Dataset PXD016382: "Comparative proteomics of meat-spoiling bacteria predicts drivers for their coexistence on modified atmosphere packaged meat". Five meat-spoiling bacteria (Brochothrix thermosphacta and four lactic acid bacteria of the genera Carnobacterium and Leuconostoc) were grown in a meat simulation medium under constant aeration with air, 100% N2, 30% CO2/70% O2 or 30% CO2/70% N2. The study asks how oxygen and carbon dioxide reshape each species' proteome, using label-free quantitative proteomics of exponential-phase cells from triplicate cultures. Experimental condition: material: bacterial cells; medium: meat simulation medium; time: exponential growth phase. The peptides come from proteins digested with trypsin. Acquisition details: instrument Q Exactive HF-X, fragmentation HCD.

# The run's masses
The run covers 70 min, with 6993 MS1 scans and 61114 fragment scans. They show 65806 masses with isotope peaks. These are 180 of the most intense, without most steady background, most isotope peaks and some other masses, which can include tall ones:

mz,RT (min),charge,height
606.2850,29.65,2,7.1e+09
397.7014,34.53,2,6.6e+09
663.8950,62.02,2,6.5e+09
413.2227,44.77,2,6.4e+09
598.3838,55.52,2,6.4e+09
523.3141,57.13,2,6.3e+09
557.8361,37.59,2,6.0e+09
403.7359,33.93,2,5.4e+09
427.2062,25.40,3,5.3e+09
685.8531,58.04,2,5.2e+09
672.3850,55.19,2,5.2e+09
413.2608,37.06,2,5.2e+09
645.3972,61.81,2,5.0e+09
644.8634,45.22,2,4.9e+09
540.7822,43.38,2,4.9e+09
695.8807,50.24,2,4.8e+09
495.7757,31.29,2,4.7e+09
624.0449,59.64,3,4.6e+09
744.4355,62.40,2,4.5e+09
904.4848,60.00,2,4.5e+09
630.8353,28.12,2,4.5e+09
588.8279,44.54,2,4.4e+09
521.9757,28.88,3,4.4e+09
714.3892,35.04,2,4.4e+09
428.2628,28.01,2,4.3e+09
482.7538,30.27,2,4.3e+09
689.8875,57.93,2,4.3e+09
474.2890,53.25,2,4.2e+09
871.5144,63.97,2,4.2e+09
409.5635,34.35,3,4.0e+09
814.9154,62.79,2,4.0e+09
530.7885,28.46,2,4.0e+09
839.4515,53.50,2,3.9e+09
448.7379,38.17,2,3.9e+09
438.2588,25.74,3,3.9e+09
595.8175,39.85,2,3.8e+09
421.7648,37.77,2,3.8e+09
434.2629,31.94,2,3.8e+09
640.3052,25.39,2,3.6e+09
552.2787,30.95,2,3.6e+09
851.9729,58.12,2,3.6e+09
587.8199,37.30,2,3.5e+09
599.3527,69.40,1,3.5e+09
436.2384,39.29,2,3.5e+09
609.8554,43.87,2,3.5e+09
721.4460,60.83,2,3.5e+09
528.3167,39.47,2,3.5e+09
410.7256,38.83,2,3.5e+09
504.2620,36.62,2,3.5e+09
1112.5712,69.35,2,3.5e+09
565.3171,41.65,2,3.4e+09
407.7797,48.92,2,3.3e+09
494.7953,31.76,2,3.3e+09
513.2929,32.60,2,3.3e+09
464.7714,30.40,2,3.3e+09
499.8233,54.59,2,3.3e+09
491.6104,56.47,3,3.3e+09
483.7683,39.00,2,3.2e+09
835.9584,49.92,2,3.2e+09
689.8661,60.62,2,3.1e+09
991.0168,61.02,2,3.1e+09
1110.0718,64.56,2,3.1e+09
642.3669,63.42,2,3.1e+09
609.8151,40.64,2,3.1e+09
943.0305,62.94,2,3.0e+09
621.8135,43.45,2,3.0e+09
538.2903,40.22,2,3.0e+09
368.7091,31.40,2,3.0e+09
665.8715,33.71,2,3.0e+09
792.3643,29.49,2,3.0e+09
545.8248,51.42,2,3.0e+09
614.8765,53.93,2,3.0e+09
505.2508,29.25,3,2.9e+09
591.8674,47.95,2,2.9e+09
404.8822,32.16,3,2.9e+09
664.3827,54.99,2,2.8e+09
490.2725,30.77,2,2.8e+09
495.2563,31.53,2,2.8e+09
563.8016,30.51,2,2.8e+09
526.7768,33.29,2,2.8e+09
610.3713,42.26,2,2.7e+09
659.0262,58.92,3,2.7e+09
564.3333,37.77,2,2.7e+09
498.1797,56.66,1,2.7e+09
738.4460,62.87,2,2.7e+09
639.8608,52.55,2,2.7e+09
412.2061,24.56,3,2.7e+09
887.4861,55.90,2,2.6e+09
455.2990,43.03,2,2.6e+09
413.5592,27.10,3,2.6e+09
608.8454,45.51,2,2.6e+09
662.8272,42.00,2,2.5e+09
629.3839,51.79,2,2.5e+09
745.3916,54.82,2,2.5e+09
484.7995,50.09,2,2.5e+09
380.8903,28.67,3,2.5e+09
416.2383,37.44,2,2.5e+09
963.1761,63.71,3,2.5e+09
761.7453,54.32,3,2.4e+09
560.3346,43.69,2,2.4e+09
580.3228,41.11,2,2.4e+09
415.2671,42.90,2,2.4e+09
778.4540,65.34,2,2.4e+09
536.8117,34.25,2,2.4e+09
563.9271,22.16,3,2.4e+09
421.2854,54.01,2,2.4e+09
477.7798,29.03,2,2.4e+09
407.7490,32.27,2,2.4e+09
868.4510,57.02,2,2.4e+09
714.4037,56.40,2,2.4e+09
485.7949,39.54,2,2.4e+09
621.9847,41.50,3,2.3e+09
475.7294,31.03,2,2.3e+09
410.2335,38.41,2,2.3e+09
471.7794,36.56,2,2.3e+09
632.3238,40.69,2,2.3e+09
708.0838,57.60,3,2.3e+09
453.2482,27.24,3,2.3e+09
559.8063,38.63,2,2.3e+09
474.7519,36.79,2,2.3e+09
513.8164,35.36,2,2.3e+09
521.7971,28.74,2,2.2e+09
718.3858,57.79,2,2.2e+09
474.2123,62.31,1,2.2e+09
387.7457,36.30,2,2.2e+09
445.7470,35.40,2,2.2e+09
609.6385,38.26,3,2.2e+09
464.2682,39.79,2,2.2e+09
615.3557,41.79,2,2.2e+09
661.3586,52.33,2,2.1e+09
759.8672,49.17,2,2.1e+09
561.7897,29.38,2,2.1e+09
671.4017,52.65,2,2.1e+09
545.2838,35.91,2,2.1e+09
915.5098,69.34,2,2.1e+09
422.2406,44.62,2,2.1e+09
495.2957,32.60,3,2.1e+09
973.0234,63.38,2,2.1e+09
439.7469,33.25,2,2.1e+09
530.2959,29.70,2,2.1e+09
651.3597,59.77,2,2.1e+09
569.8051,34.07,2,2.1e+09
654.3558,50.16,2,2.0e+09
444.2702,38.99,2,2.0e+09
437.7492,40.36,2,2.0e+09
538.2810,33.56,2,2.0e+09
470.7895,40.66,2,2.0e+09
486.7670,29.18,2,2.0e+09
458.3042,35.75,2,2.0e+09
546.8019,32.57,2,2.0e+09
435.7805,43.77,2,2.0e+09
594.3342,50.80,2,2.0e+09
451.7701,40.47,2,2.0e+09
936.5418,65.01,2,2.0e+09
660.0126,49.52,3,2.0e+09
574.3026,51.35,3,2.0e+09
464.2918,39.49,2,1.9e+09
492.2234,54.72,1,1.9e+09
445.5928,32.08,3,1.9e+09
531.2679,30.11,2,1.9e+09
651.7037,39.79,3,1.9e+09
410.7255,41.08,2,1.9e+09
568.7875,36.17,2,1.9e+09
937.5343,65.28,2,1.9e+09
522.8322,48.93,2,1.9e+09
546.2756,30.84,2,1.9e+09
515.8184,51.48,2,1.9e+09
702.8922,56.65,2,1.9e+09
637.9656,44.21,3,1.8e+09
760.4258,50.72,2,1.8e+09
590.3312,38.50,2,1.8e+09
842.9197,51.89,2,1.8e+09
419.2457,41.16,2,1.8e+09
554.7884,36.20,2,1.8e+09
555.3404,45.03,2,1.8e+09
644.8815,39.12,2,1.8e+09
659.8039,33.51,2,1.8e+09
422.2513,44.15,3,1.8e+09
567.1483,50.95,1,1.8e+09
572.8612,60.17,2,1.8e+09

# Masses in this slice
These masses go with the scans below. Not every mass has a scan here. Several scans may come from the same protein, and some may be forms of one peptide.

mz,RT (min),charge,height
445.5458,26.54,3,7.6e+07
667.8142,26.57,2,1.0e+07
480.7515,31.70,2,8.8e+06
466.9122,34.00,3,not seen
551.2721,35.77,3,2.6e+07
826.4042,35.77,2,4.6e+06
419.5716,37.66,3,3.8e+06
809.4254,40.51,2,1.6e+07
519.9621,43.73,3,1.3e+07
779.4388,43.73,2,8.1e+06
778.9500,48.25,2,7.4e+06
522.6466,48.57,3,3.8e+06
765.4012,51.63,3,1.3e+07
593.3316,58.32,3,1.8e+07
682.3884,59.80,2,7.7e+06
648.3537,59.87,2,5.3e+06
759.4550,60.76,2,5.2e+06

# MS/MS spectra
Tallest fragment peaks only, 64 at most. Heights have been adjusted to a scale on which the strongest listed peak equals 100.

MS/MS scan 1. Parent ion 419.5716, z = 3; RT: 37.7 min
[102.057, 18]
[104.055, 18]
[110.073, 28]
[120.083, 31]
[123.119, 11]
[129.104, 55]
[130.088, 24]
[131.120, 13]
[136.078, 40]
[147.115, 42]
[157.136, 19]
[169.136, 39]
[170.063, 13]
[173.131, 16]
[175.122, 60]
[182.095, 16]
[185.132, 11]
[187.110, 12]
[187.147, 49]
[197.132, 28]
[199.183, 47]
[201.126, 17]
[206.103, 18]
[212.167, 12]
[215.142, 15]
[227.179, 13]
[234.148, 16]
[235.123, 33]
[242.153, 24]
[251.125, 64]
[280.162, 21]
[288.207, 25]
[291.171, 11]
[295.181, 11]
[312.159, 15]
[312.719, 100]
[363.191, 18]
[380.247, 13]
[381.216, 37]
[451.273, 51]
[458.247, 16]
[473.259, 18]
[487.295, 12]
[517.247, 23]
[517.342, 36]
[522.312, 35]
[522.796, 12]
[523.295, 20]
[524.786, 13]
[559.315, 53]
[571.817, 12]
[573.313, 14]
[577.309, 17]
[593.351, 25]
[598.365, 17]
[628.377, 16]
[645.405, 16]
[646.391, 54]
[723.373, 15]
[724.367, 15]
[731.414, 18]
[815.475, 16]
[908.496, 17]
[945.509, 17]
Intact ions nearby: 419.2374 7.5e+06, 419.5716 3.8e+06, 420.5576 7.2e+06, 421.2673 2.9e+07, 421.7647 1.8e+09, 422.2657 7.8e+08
Peptide call: IPHSVEAAYLR at M+1
Estimated confidence: 0.99
Fragment matches: 175.122 is y1 | 288.207 is y2 | 451.273 is y3 | 522.312 is y4 | 593.351 is y5 | 908.496 is y8 | 102.057 is E immonium | 110.073 is H immonium | 136.078 is Y immonium

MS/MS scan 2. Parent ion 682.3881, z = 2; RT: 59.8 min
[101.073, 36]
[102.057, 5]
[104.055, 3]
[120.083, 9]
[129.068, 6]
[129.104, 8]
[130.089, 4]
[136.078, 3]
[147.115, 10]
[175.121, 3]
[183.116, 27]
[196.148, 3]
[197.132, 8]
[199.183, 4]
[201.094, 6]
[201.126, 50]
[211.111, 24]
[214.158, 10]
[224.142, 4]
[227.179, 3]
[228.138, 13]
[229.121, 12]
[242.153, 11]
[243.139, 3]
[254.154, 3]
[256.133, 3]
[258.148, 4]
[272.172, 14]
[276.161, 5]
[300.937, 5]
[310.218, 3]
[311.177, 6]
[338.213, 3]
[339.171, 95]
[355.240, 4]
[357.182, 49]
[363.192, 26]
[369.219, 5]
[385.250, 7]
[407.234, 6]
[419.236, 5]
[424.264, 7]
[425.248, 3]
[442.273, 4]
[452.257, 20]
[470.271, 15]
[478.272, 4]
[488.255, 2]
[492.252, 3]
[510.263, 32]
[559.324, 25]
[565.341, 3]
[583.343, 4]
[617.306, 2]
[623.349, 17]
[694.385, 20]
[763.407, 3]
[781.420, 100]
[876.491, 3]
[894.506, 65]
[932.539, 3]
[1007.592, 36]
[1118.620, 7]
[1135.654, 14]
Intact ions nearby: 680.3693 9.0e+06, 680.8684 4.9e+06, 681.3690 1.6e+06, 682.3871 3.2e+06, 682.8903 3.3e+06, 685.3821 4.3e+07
Peptide call: EVQLISAIFSEK
Estimated confidence: 0.99
Fragment matches: 147.115 is y1 | 276.161 is y2 | 363.192 is y3 | 510.263 is y4 | 623.349 is y5 | 694.385 is y6 | 781.420 is y7 | 894.506 is y8 | 1007.592 is y9 | 1135.654 is y10 | 229.121 is b2 | 357.182 is b3 | 470.271 is b4 | 129.104 is y1-H2O | 130.089 is y1-NH3 | 258.148 is y2-H2O | 492.252 is y4-H2O | 763.407 is y7-H2O | 876.491 is y8-H2O | 1118.620 is y10-NH3 | 559.324 is y10-H2O(2+) | 211.111 is b2-H2O | 339.171 is b3-H2O | 452.257 is b4-H2O | 565.341 is b5-H2O | 102.057 is a1 | 201.126 is a2 | 442.273 is a4 | 199.183 is int(LI-CO) | 214.158 is int(QL-CO) | 227.179 is int(LI) | 228.138 is int(VQ) | 242.153 is int(QL) | 355.240 is int(QLI) | 385.250 is int(LISA) | 419.236 is int(SAIF) | 101.073 is Q immonium | 120.083 is F immonium

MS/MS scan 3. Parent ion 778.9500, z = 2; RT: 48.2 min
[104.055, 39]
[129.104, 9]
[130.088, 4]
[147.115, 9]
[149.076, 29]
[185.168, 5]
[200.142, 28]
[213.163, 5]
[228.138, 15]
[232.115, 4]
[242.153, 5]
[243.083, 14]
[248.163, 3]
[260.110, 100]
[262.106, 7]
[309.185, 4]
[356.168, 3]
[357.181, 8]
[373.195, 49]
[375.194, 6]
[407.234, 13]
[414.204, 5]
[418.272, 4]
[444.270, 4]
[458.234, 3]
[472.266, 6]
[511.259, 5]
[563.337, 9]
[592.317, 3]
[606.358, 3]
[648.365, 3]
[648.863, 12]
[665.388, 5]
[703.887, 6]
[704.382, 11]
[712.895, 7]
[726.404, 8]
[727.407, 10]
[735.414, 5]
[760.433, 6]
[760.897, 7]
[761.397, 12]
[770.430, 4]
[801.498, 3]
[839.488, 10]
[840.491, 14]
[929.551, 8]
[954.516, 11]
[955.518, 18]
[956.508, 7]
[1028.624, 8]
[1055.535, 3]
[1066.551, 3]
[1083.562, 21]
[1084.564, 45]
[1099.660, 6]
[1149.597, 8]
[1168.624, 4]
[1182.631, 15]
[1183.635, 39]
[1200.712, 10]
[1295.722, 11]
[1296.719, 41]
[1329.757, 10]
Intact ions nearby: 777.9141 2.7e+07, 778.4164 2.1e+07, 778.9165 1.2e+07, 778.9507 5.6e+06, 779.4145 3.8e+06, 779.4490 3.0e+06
Peptide call: NIETAVQELNGLKK
Estimated confidence: 0.90
Fragment matches: 147.115 is y1 | 801.498 is y7 | 929.551 is y8 | 1028.624 is y9 | 1099.660 is y10 | 1200.712 is y11 | 1329.757 is y12 | 665.388 is y12(2+) | 228.138 is b2 | 357.181 is b3 | 458.234 is b4 | 129.104 is y1-H2O | 130.088 is y1-NH3 | 511.259 is b5-H2O | 200.142 is a2 | 770.430 is p-NH3(2+)
Probable co-eluting peptide: MQLVEDLYRPYK (2+, m/z 777.91): 260.110 is b2 | 373.195 is b3 | 407.234 is y3 | 472.266 is b4 | 563.337 is y4 | 726.404 is y5 | 839.488 is y6 | 954.516 is y7 | 1083.562 is y8 | 1182.631 is y9 | 1295.722 is y10

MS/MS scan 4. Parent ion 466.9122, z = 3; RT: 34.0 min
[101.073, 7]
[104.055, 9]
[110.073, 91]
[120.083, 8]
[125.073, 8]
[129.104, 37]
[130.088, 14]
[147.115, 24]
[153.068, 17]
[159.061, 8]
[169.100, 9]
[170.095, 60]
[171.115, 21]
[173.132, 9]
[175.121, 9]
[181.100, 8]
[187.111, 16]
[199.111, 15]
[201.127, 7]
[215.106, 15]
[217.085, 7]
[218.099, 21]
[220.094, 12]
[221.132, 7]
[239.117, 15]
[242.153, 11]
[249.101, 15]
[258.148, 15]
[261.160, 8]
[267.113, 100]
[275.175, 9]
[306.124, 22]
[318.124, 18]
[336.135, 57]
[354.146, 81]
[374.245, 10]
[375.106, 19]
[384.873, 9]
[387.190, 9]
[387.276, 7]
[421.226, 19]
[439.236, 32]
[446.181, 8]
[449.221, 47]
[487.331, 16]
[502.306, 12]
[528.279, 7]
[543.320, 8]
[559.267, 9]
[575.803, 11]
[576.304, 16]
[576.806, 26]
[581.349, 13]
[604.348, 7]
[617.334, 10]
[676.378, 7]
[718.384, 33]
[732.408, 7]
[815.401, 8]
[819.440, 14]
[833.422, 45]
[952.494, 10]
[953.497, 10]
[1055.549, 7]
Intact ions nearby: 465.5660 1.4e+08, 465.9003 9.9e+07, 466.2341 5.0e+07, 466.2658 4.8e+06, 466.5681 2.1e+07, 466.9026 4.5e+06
Peptide call: QVDELYEFLNK at M+1
Estimated confidence: 0.35
Fragment matches: 147.115 is y1 | 261.160 is y2 | 374.245 is y3 | 1055.549 is y8 | 528.279 is y8(2+) | 129.104 is y1-H2O | 130.088 is y1-NH3 | 101.073 is a1 | 120.083 is F immonium

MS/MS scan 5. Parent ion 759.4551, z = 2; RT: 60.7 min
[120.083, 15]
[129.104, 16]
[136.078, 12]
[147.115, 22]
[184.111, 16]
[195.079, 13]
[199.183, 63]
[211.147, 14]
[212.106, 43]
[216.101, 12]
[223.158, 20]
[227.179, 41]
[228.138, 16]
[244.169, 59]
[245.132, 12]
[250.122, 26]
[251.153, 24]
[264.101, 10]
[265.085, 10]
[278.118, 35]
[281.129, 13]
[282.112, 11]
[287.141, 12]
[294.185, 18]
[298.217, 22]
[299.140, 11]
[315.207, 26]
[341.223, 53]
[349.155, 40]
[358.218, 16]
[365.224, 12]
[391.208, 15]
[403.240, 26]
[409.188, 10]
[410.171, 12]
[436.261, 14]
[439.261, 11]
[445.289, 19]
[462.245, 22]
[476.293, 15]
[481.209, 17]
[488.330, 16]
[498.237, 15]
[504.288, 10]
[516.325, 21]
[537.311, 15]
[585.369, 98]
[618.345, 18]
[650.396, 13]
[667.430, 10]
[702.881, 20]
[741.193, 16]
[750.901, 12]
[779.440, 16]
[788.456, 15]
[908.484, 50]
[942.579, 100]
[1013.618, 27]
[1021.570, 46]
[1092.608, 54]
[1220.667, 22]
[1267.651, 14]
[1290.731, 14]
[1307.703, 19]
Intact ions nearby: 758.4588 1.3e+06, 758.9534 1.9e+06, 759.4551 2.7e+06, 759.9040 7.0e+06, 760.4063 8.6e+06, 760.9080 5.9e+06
Peptide call: IINYAPFIPLVEK at M+1
Estimated confidence: 0.99
Fragment matches: 147.115 is y1 | 585.369 is y5 | 942.579 is y8 | 1013.618 is y9 | 1290.731 is y11 | 227.179 is b2 | 341.223 is b3 | 504.288 is b4 | 129.104 is y1-H2O | 199.183 is a2 | 476.293 is a4 | 349.155 is int(NYA) | 358.218 is int(PFI) | 439.261 is int(PLVE) | 667.430 is int(PFIPLV) | 120.083 is F immonium | 136.078 is Y immonium

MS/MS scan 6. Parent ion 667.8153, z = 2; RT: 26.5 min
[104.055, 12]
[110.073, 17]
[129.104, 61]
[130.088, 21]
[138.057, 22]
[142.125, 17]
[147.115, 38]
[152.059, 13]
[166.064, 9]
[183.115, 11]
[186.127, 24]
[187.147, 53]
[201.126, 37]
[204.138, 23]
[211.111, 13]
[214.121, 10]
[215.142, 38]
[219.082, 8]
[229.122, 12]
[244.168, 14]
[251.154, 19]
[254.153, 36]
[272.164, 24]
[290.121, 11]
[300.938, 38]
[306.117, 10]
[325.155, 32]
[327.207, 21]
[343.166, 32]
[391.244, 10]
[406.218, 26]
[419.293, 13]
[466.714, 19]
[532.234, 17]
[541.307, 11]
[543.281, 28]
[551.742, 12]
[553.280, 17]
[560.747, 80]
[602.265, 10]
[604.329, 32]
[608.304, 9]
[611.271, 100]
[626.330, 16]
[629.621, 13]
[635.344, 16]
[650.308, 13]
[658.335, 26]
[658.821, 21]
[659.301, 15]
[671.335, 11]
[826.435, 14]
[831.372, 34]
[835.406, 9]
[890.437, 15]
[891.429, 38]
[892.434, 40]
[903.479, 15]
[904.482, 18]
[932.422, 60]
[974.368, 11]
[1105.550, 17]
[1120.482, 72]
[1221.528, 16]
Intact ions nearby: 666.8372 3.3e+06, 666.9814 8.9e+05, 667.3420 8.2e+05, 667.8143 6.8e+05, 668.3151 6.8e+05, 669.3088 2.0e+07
Peptide call: ITGMTC(+57.02)QHC(+57.02)VK
Estimated confidence: 0.99
Fragment matches: 147.115 is y1 | 406.218 is y3 | 543.281 is y4 | 671.335 is y5 | 831.372 is y6 | 932.422 is y7 | 466.714 is y7(2+) | 532.234 is y8(2+) | 1120.482 is y9 | 560.747 is y9(2+) | 1221.528 is y10 | 611.271 is y10(2+) | 215.142 is b2 | 272.164 is b3 | 129.104 is y1-H2O | 130.088 is y1-NH3 | 551.742 is y9-H2O(2+) | 602.265 is y10-H2O(2+) | 254.153 is b3-H2O | 187.147 is a2 | 244.168 is a3 | 659.301 is p-NH3(2+) | 290.121 is int(TGM) | 104.055 is M immonium | 110.073 is H immonium

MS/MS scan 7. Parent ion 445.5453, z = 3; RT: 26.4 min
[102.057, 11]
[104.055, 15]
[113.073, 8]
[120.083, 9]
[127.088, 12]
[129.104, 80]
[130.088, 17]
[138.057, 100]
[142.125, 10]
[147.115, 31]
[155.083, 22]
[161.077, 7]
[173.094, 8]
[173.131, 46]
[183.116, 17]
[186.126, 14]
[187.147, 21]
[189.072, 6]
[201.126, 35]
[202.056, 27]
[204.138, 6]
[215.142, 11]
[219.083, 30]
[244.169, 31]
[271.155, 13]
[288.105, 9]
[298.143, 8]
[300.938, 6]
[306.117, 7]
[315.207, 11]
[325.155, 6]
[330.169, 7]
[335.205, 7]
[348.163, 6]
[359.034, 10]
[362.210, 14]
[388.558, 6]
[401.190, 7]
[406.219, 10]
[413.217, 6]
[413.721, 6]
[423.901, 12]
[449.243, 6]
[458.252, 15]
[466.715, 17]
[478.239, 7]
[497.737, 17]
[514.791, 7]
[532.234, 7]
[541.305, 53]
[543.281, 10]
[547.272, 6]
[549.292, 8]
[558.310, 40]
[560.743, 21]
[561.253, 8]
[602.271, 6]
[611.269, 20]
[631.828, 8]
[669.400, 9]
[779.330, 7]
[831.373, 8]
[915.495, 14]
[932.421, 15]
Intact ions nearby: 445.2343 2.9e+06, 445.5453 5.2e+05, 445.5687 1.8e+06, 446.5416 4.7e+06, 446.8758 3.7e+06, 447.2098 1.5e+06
The same neutral mass as scan 6, at another charge and at about the same time. The peaks in common include scan 6's y3, y4, y6, y7, y7(2+), y8(2+), y9(2+) and y10(2+).
Peptide call: ITGMTC(+57.02)QHC(+57.02)VK
Estimated confidence: 0.99
Fragment matches: 147.115 is y1 | 406.219 is y3 | 543.281 is y4 | 831.373 is y6 | 932.421 is y7 | 466.715 is y7(2+) | 532.234 is y8(2+) | 560.743 is y9(2+) | 611.269 is y10(2+) | 215.142 is b2 | 129.104 is y1-H2O | 130.088 is y1-NH3 | 602.271 is y10-H2O(2+) | 187.147 is a2 | 244.169 is a3 | 104.055 is M immonium

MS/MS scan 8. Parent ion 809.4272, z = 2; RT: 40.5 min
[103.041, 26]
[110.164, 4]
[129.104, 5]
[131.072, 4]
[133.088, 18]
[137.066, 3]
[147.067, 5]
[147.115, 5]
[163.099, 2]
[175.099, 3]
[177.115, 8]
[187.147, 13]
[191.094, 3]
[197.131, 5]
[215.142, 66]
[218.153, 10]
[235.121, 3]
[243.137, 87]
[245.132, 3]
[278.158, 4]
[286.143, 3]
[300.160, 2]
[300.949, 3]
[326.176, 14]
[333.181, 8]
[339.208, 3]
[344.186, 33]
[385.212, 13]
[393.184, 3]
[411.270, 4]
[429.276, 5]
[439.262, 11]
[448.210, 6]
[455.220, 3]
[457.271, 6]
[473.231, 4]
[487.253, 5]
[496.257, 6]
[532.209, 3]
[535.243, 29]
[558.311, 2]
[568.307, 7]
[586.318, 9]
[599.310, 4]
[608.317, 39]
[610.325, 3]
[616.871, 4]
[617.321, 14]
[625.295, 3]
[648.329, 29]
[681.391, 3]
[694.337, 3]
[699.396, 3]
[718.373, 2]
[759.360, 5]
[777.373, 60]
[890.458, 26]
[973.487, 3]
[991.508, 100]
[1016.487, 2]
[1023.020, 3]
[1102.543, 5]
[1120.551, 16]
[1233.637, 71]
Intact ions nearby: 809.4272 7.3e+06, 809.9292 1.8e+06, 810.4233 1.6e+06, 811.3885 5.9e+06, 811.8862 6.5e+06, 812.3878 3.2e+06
Peptide call: LTEELLSEGEIQEK
Estimated confidence: 0.75
Fragment matches: 147.115 is y1 | 215.142 is b2 | 344.186 is b3 | 473.231 is b4 | 586.318 is b5 | 699.396 is b6 | 129.104 is y1-H2O | 197.131 is b2-H2O | 326.176 is b3-H2O | 455.220 is b4-H2O | 568.307 is b5-H2O | 681.391 is b6-H2O | 187.147 is a2

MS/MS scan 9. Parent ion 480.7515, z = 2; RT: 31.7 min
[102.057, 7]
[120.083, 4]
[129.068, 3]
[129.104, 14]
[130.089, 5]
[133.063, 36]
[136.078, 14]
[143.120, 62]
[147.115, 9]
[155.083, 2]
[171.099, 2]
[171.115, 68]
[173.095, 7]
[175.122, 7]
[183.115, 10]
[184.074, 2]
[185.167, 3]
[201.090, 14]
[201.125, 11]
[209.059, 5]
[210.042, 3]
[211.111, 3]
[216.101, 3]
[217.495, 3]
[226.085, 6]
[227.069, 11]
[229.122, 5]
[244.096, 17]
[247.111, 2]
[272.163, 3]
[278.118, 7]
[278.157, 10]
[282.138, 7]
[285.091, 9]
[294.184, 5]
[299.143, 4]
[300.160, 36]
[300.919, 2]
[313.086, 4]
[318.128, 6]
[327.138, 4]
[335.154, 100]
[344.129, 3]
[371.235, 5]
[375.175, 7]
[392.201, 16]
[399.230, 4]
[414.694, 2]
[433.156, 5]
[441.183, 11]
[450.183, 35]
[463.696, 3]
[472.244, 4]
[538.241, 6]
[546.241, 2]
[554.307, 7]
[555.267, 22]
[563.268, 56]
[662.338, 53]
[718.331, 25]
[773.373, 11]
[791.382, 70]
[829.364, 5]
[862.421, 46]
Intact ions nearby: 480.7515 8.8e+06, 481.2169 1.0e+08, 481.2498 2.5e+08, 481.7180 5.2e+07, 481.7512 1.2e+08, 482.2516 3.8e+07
Peptide call: KYDPYFK
Estimated confidence: 0.60
Fragment matches: 147.115 is y1 | 294.184 is y2 | 554.307 is y4 | 130.089 is y1-NH3 | 120.083 is F immonium | 136.078 is Y immonium

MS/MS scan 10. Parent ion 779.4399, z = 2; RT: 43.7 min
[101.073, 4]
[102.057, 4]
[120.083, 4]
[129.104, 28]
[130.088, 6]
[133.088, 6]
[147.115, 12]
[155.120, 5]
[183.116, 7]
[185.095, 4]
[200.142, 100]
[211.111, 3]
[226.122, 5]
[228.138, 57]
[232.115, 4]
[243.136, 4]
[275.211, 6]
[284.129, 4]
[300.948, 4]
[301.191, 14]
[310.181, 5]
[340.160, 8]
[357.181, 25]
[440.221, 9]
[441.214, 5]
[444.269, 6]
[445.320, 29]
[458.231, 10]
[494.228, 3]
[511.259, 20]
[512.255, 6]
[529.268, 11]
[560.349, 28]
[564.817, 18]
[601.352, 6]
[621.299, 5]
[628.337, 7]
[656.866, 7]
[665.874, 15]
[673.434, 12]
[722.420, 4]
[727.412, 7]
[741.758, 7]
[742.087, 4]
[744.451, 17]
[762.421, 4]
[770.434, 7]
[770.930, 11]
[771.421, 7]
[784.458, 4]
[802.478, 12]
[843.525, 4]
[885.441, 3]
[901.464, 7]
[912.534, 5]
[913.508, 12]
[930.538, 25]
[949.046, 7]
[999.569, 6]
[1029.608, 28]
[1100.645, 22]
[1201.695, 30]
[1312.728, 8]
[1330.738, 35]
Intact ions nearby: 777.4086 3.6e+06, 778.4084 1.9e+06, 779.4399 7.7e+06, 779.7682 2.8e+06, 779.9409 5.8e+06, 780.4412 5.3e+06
Relative to scan 3, the neutral mass is about 0.98 Da heavier. The peaks in common include that scan's b2, b3, b4 and y1. Shifted by that mass: scan 3's y7 to 802.478, y8 to 930.538, y9 to 1029.608, y10 to 1100.645, y11 to 1201.695.
Peptide call: NIETAVQELN(+0.98)GLKK
Estimated confidence: 0.99
Fragment matches: 147.115 is y1 | 275.211 is y2 | 445.320 is y4 | 560.349 is y5 | 673.434 is y6 | 802.478 is y7 | 930.538 is y8 | 1029.608 is y9 | 1100.645 is y10 | 1201.695 is y11 | 601.352 is y11(2+) | 1330.738 is y12 | 665.874 is y12(2+) | 722.420 is y13(2+) | 228.138 is b2 | 357.181 is b3 | 458.231 is b4 | 529.268 is b5 | 628.337 is b6 | 885.441 is b8 | 129.104 is y1-H2O | 130.088 is y1-NH3 | 912.534 is y8-H2O | 913.508 is y8-NH3 | 1312.728 is y12-H2O | 656.866 is y12-H2O(2+) | 211.111 is b2-NH3 | 440.221 is b4-H2O | 511.259 is b5-H2O | 200.142 is a2 | 770.434 is p-H2O(2+) | 770.930 is p-NH3(2+) | 243.136 is int(IE) | 101.073 is Q immonium | 102.057 is E immonium

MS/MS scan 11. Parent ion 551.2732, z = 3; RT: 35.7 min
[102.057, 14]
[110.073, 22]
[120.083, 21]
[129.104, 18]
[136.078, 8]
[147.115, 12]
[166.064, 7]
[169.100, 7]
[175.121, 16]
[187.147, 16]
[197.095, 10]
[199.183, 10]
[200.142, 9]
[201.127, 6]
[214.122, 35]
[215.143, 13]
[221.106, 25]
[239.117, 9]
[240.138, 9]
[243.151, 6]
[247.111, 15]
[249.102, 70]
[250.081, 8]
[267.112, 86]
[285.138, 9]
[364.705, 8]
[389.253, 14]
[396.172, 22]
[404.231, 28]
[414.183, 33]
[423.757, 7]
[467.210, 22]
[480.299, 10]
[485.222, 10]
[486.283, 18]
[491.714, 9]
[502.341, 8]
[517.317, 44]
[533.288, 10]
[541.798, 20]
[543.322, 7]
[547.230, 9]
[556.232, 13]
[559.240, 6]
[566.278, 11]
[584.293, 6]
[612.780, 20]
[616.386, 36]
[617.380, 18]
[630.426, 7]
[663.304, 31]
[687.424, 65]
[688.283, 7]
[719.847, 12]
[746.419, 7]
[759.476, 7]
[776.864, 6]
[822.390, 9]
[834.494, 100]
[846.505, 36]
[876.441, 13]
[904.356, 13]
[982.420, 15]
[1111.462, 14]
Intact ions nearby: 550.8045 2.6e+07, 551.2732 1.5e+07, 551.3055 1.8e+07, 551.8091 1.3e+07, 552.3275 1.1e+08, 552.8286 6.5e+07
Peptide call: VNITLEC(+57.02)TEC(+57.02)KER
Estimated confidence: 0.99
Fragment matches: 175.121 is y1 | 822.390 is y6 | 982.420 is y7 | 491.714 is y7(2+) | 1111.462 is y8 | 556.232 is y8(2+) | 612.780 is y9(2+) | 663.304 is y10(2+) | 719.847 is y11(2+) | 776.864 is y12(2+) | 214.122 is b2 | 547.230 is y8-H2O(2+) | 197.095 is b2-NH3 | 102.057 is E immonium
Probable co-eluting peptide: EHFAVIGTAR (2+, m/z 550.80): 267.112 is b2 | 404.231 is y4 | 414.183 is b3 | 485.222 is b4 | 517.317 is y5 | 584.293 is b5 | 616.386 is y6 | 687.424 is y7 | 834.494 is y8

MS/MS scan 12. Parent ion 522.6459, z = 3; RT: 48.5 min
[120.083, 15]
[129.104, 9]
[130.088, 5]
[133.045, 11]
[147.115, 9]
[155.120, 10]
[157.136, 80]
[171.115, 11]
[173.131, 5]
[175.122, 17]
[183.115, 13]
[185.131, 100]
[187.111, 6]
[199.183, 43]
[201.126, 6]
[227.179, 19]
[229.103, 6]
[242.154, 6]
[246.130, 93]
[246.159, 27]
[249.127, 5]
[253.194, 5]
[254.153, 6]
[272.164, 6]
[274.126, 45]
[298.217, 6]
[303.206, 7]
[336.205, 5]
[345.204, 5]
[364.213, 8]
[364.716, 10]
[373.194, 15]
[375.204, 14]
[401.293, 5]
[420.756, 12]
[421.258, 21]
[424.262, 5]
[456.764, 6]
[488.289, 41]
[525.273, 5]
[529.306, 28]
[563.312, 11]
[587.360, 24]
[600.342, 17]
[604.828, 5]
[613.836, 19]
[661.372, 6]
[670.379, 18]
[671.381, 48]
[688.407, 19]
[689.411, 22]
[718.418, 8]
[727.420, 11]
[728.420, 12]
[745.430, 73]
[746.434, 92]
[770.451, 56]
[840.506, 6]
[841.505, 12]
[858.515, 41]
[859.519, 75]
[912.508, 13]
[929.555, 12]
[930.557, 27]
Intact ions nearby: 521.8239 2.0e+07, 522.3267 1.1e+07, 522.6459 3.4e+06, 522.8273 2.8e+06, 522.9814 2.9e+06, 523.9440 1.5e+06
Peptide call: IILTGGVGHTTDLLR
Estimated confidence: 0.90
Fragment matches: 175.122 is y1 | 401.293 is y3 | 718.418 is y6 | 912.508 is y8 | 563.312 is y11(2+) | 613.836 is y12(2+) | 670.379 is y13(2+) | 227.179 is b2 | 600.342 is y5-NH3 | 604.828 is y12-H2O(2+) | 661.372 is y13-H2O(2+) | 199.183 is a2
Probable co-eluting peptide: LALGTVIEAR (2+, m/z 521.82): 185.131 is b2 | 246.159 is y2 | 298.217 is b3 | 375.204 is y3 | 488.289 is y4 | 587.360 is y5 | 688.407 is y6 | 745.430 is y7 | 858.515 is y8 | 929.555 is y9

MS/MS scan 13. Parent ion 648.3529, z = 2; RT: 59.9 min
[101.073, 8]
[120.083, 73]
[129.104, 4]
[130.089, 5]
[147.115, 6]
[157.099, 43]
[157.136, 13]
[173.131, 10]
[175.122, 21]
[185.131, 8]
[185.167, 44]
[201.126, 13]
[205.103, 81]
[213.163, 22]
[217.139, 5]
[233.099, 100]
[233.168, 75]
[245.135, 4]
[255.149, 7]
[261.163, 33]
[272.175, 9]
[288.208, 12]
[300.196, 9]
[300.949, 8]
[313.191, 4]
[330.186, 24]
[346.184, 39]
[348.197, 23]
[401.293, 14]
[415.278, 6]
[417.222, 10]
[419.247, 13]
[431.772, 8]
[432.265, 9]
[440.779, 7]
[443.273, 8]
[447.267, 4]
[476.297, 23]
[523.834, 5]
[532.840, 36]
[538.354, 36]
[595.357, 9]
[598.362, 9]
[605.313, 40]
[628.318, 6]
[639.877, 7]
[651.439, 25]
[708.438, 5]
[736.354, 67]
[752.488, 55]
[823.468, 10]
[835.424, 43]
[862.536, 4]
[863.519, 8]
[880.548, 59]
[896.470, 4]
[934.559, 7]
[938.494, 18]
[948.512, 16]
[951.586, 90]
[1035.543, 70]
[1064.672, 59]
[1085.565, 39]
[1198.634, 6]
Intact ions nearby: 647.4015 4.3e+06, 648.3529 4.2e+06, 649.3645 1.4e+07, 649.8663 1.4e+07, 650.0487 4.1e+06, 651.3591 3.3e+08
Peptide call: FLSLVMGEFPR
Estimated confidence: 0.90
Lower-ranked matches: FISLVMGEFPR - 0.10
The sequence fits with Ile and with Leu.
Fragment matches, taking the likeliest candidate: 175.122 is y1 | 272.175 is y2 | 419.247 is y3 | 605.313 is y5 | 736.354 is y6 | 835.424 is y7 | 948.512 is y8 | 1035.543 is y9 | 261.163 is b2 | 348.197 is b3 | 255.149 is y2-NH3 | 330.186 is b3-H2O | 443.273 is b4-H2O | 233.168 is a2 | 300.196 is int(SLV) | 120.083 is F immonium

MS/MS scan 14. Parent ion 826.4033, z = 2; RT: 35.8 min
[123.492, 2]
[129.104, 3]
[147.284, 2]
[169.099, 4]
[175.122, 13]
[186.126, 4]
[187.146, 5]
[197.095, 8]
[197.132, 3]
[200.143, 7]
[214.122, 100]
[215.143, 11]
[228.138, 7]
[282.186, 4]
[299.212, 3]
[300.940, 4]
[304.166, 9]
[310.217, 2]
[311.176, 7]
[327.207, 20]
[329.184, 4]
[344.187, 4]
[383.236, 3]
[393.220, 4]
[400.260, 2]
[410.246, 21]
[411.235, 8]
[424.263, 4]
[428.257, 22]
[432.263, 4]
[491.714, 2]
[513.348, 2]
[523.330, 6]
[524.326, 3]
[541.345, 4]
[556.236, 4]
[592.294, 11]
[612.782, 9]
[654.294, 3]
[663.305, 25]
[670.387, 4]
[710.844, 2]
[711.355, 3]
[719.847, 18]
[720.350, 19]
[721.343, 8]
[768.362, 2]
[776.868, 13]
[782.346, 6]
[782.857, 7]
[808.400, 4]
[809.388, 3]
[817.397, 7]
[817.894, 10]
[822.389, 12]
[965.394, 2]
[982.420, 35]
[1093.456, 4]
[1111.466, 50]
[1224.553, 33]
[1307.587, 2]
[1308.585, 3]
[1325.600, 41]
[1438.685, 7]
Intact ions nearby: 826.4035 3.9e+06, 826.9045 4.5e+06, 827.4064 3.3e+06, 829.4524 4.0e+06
The same neutral mass as scan 11, at another charge and at about the same time. Shared peaks include that scan's y7, y7(2+), y8, y8(2+), y9(2+), y10(2+), y11(2+) and y12(2+).
Peptide call: VNITLEC(+57.02)TEC(+57.02)KER
Estimated confidence: 0.99
Fragment matches: 175.122 is y1 | 304.166 is y2 | 432.263 is y3 | 592.294 is y4 | 721.343 is y5 | 822.389 is y6 | 982.420 is y7 | 491.714 is y7(2+) | 1111.466 is y8 | 556.236 is y8(2+) | 1224.553 is y9 | 612.782 is y9(2+) | 1325.600 is y10 | 663.305 is y10(2+) | 1438.685 is y11 | 719.847 is y11(2+) | 776.868 is y12(2+) | 214.122 is b2 | 327.207 is b3 | 428.257 is b4 | 541.345 is b5 | 670.387 is b6 | 965.394 is y7-NH3 | 1093.456 is y8-H2O | 1307.587 is y10-H2O | 1308.585 is y10-NH3 | 654.294 is y10-H2O(2+) | 710.844 is y11-H2O(2+) | 768.362 is y12-NH3(2+) | 197.095 is b2-NH3 | 410.246 is b4-H2O | 523.330 is b5-H2O | 186.126 is a2 | 299.212 is a3 | 400.260 is a4 | 513.348 is a5 | 817.397 is p-H2O(2+) | 817.894 is p-NH3(2+) | 187.146 is int(IT-CO) | 197.132 is int(IT-H2O) | 200.143 is int(NI-CO) | 215.143 is int(IT) | 228.138 is int(NI) | 311.176 is int(NIT-H2O) | 329.184 is int(NIT) | 344.187 is int(TLE) | 720.350 is y11(2+)+i

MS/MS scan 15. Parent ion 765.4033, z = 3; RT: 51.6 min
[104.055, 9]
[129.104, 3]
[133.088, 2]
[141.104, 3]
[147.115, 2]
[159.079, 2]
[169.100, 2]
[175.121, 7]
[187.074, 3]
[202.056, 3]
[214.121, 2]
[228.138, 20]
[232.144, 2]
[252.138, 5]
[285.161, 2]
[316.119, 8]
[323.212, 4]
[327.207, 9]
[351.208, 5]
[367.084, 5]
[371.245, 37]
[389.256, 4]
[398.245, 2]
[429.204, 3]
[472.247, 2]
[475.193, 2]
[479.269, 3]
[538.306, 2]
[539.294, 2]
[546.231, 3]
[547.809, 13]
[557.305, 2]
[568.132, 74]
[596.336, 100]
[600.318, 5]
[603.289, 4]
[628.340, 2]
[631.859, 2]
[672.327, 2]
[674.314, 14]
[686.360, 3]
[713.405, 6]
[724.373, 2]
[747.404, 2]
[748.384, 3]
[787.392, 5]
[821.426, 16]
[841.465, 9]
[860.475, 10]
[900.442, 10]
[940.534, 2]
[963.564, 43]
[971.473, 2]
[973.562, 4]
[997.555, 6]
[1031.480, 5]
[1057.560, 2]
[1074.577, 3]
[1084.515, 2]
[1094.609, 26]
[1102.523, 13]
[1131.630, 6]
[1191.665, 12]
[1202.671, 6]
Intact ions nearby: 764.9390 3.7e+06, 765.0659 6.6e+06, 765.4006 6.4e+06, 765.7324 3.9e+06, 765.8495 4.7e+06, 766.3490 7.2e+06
Peptide call: no reliable match

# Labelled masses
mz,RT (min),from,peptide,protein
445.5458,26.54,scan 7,ITGMTC(+57.02)QHC(+57.02)VK,copZ
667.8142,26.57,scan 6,ITGMTC(+57.02)QHC(+57.02)VK,copZ
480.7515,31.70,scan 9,KYDPYFK (uncertain),-
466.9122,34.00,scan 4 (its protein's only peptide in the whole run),QVDELYEFLNK at M+1 (only a guess),"recQ, if the peptide is right (rests on one peptide)"
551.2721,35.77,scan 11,VNITLEC(+57.02)TEC(+57.02)KER,rpmG
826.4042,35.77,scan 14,VNITLEC(+57.02)TEC(+57.02)KER,rpmG
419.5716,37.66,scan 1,IPHSVEAAYLR at M+1,DUF218 domain-containing protein (A0A2R8A0F5)
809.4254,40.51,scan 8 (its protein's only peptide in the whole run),LTEELLSEGEIQEK (uncertain),"Polysaccharide biosynthesis protein (A0A1D2KXV0), if the peptide is right (rests on one peptide)"
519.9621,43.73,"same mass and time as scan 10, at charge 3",NIETAVQELN(+0.98)GLKK,copZ
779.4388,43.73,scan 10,NIETAVQELN(+0.98)GLKK,copZ
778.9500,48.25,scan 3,NIETAVQELNGLKK,copZ
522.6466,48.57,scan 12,IILTGGVGHTTDLLR,DUF218 domain-containing protein (A0A2R8A0F5)
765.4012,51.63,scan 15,no label,-
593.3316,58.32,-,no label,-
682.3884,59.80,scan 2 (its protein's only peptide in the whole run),EVQLISAIFSEK,ABC transporter domain-containing protein (A0A2R7ZYK5) (rests on one peptide)
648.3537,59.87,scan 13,FLSLVMGEFPR,DUF218 domain-containing protein (A0A2R8A0F5)
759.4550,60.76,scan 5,IINYAPFIPLVEK at M+1,DUF218 domain-containing protein (A0A2R8A0F5)

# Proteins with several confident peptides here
- Scans 1, 5, 12 and 13: 4 peptides of DUF218 domain-containing protein (CKN69_09340, A0A2R8A0F5). These scans cover residues 68-82, 175-187, 208-218 and 239-249 of its 260 residues.
- Scans 3, 6, 7 and 10: 2 peptides of Copper chaperone CopZ (copZ, A0A2R7ZU22). These scans cover residues 7-31 of its 69 residues.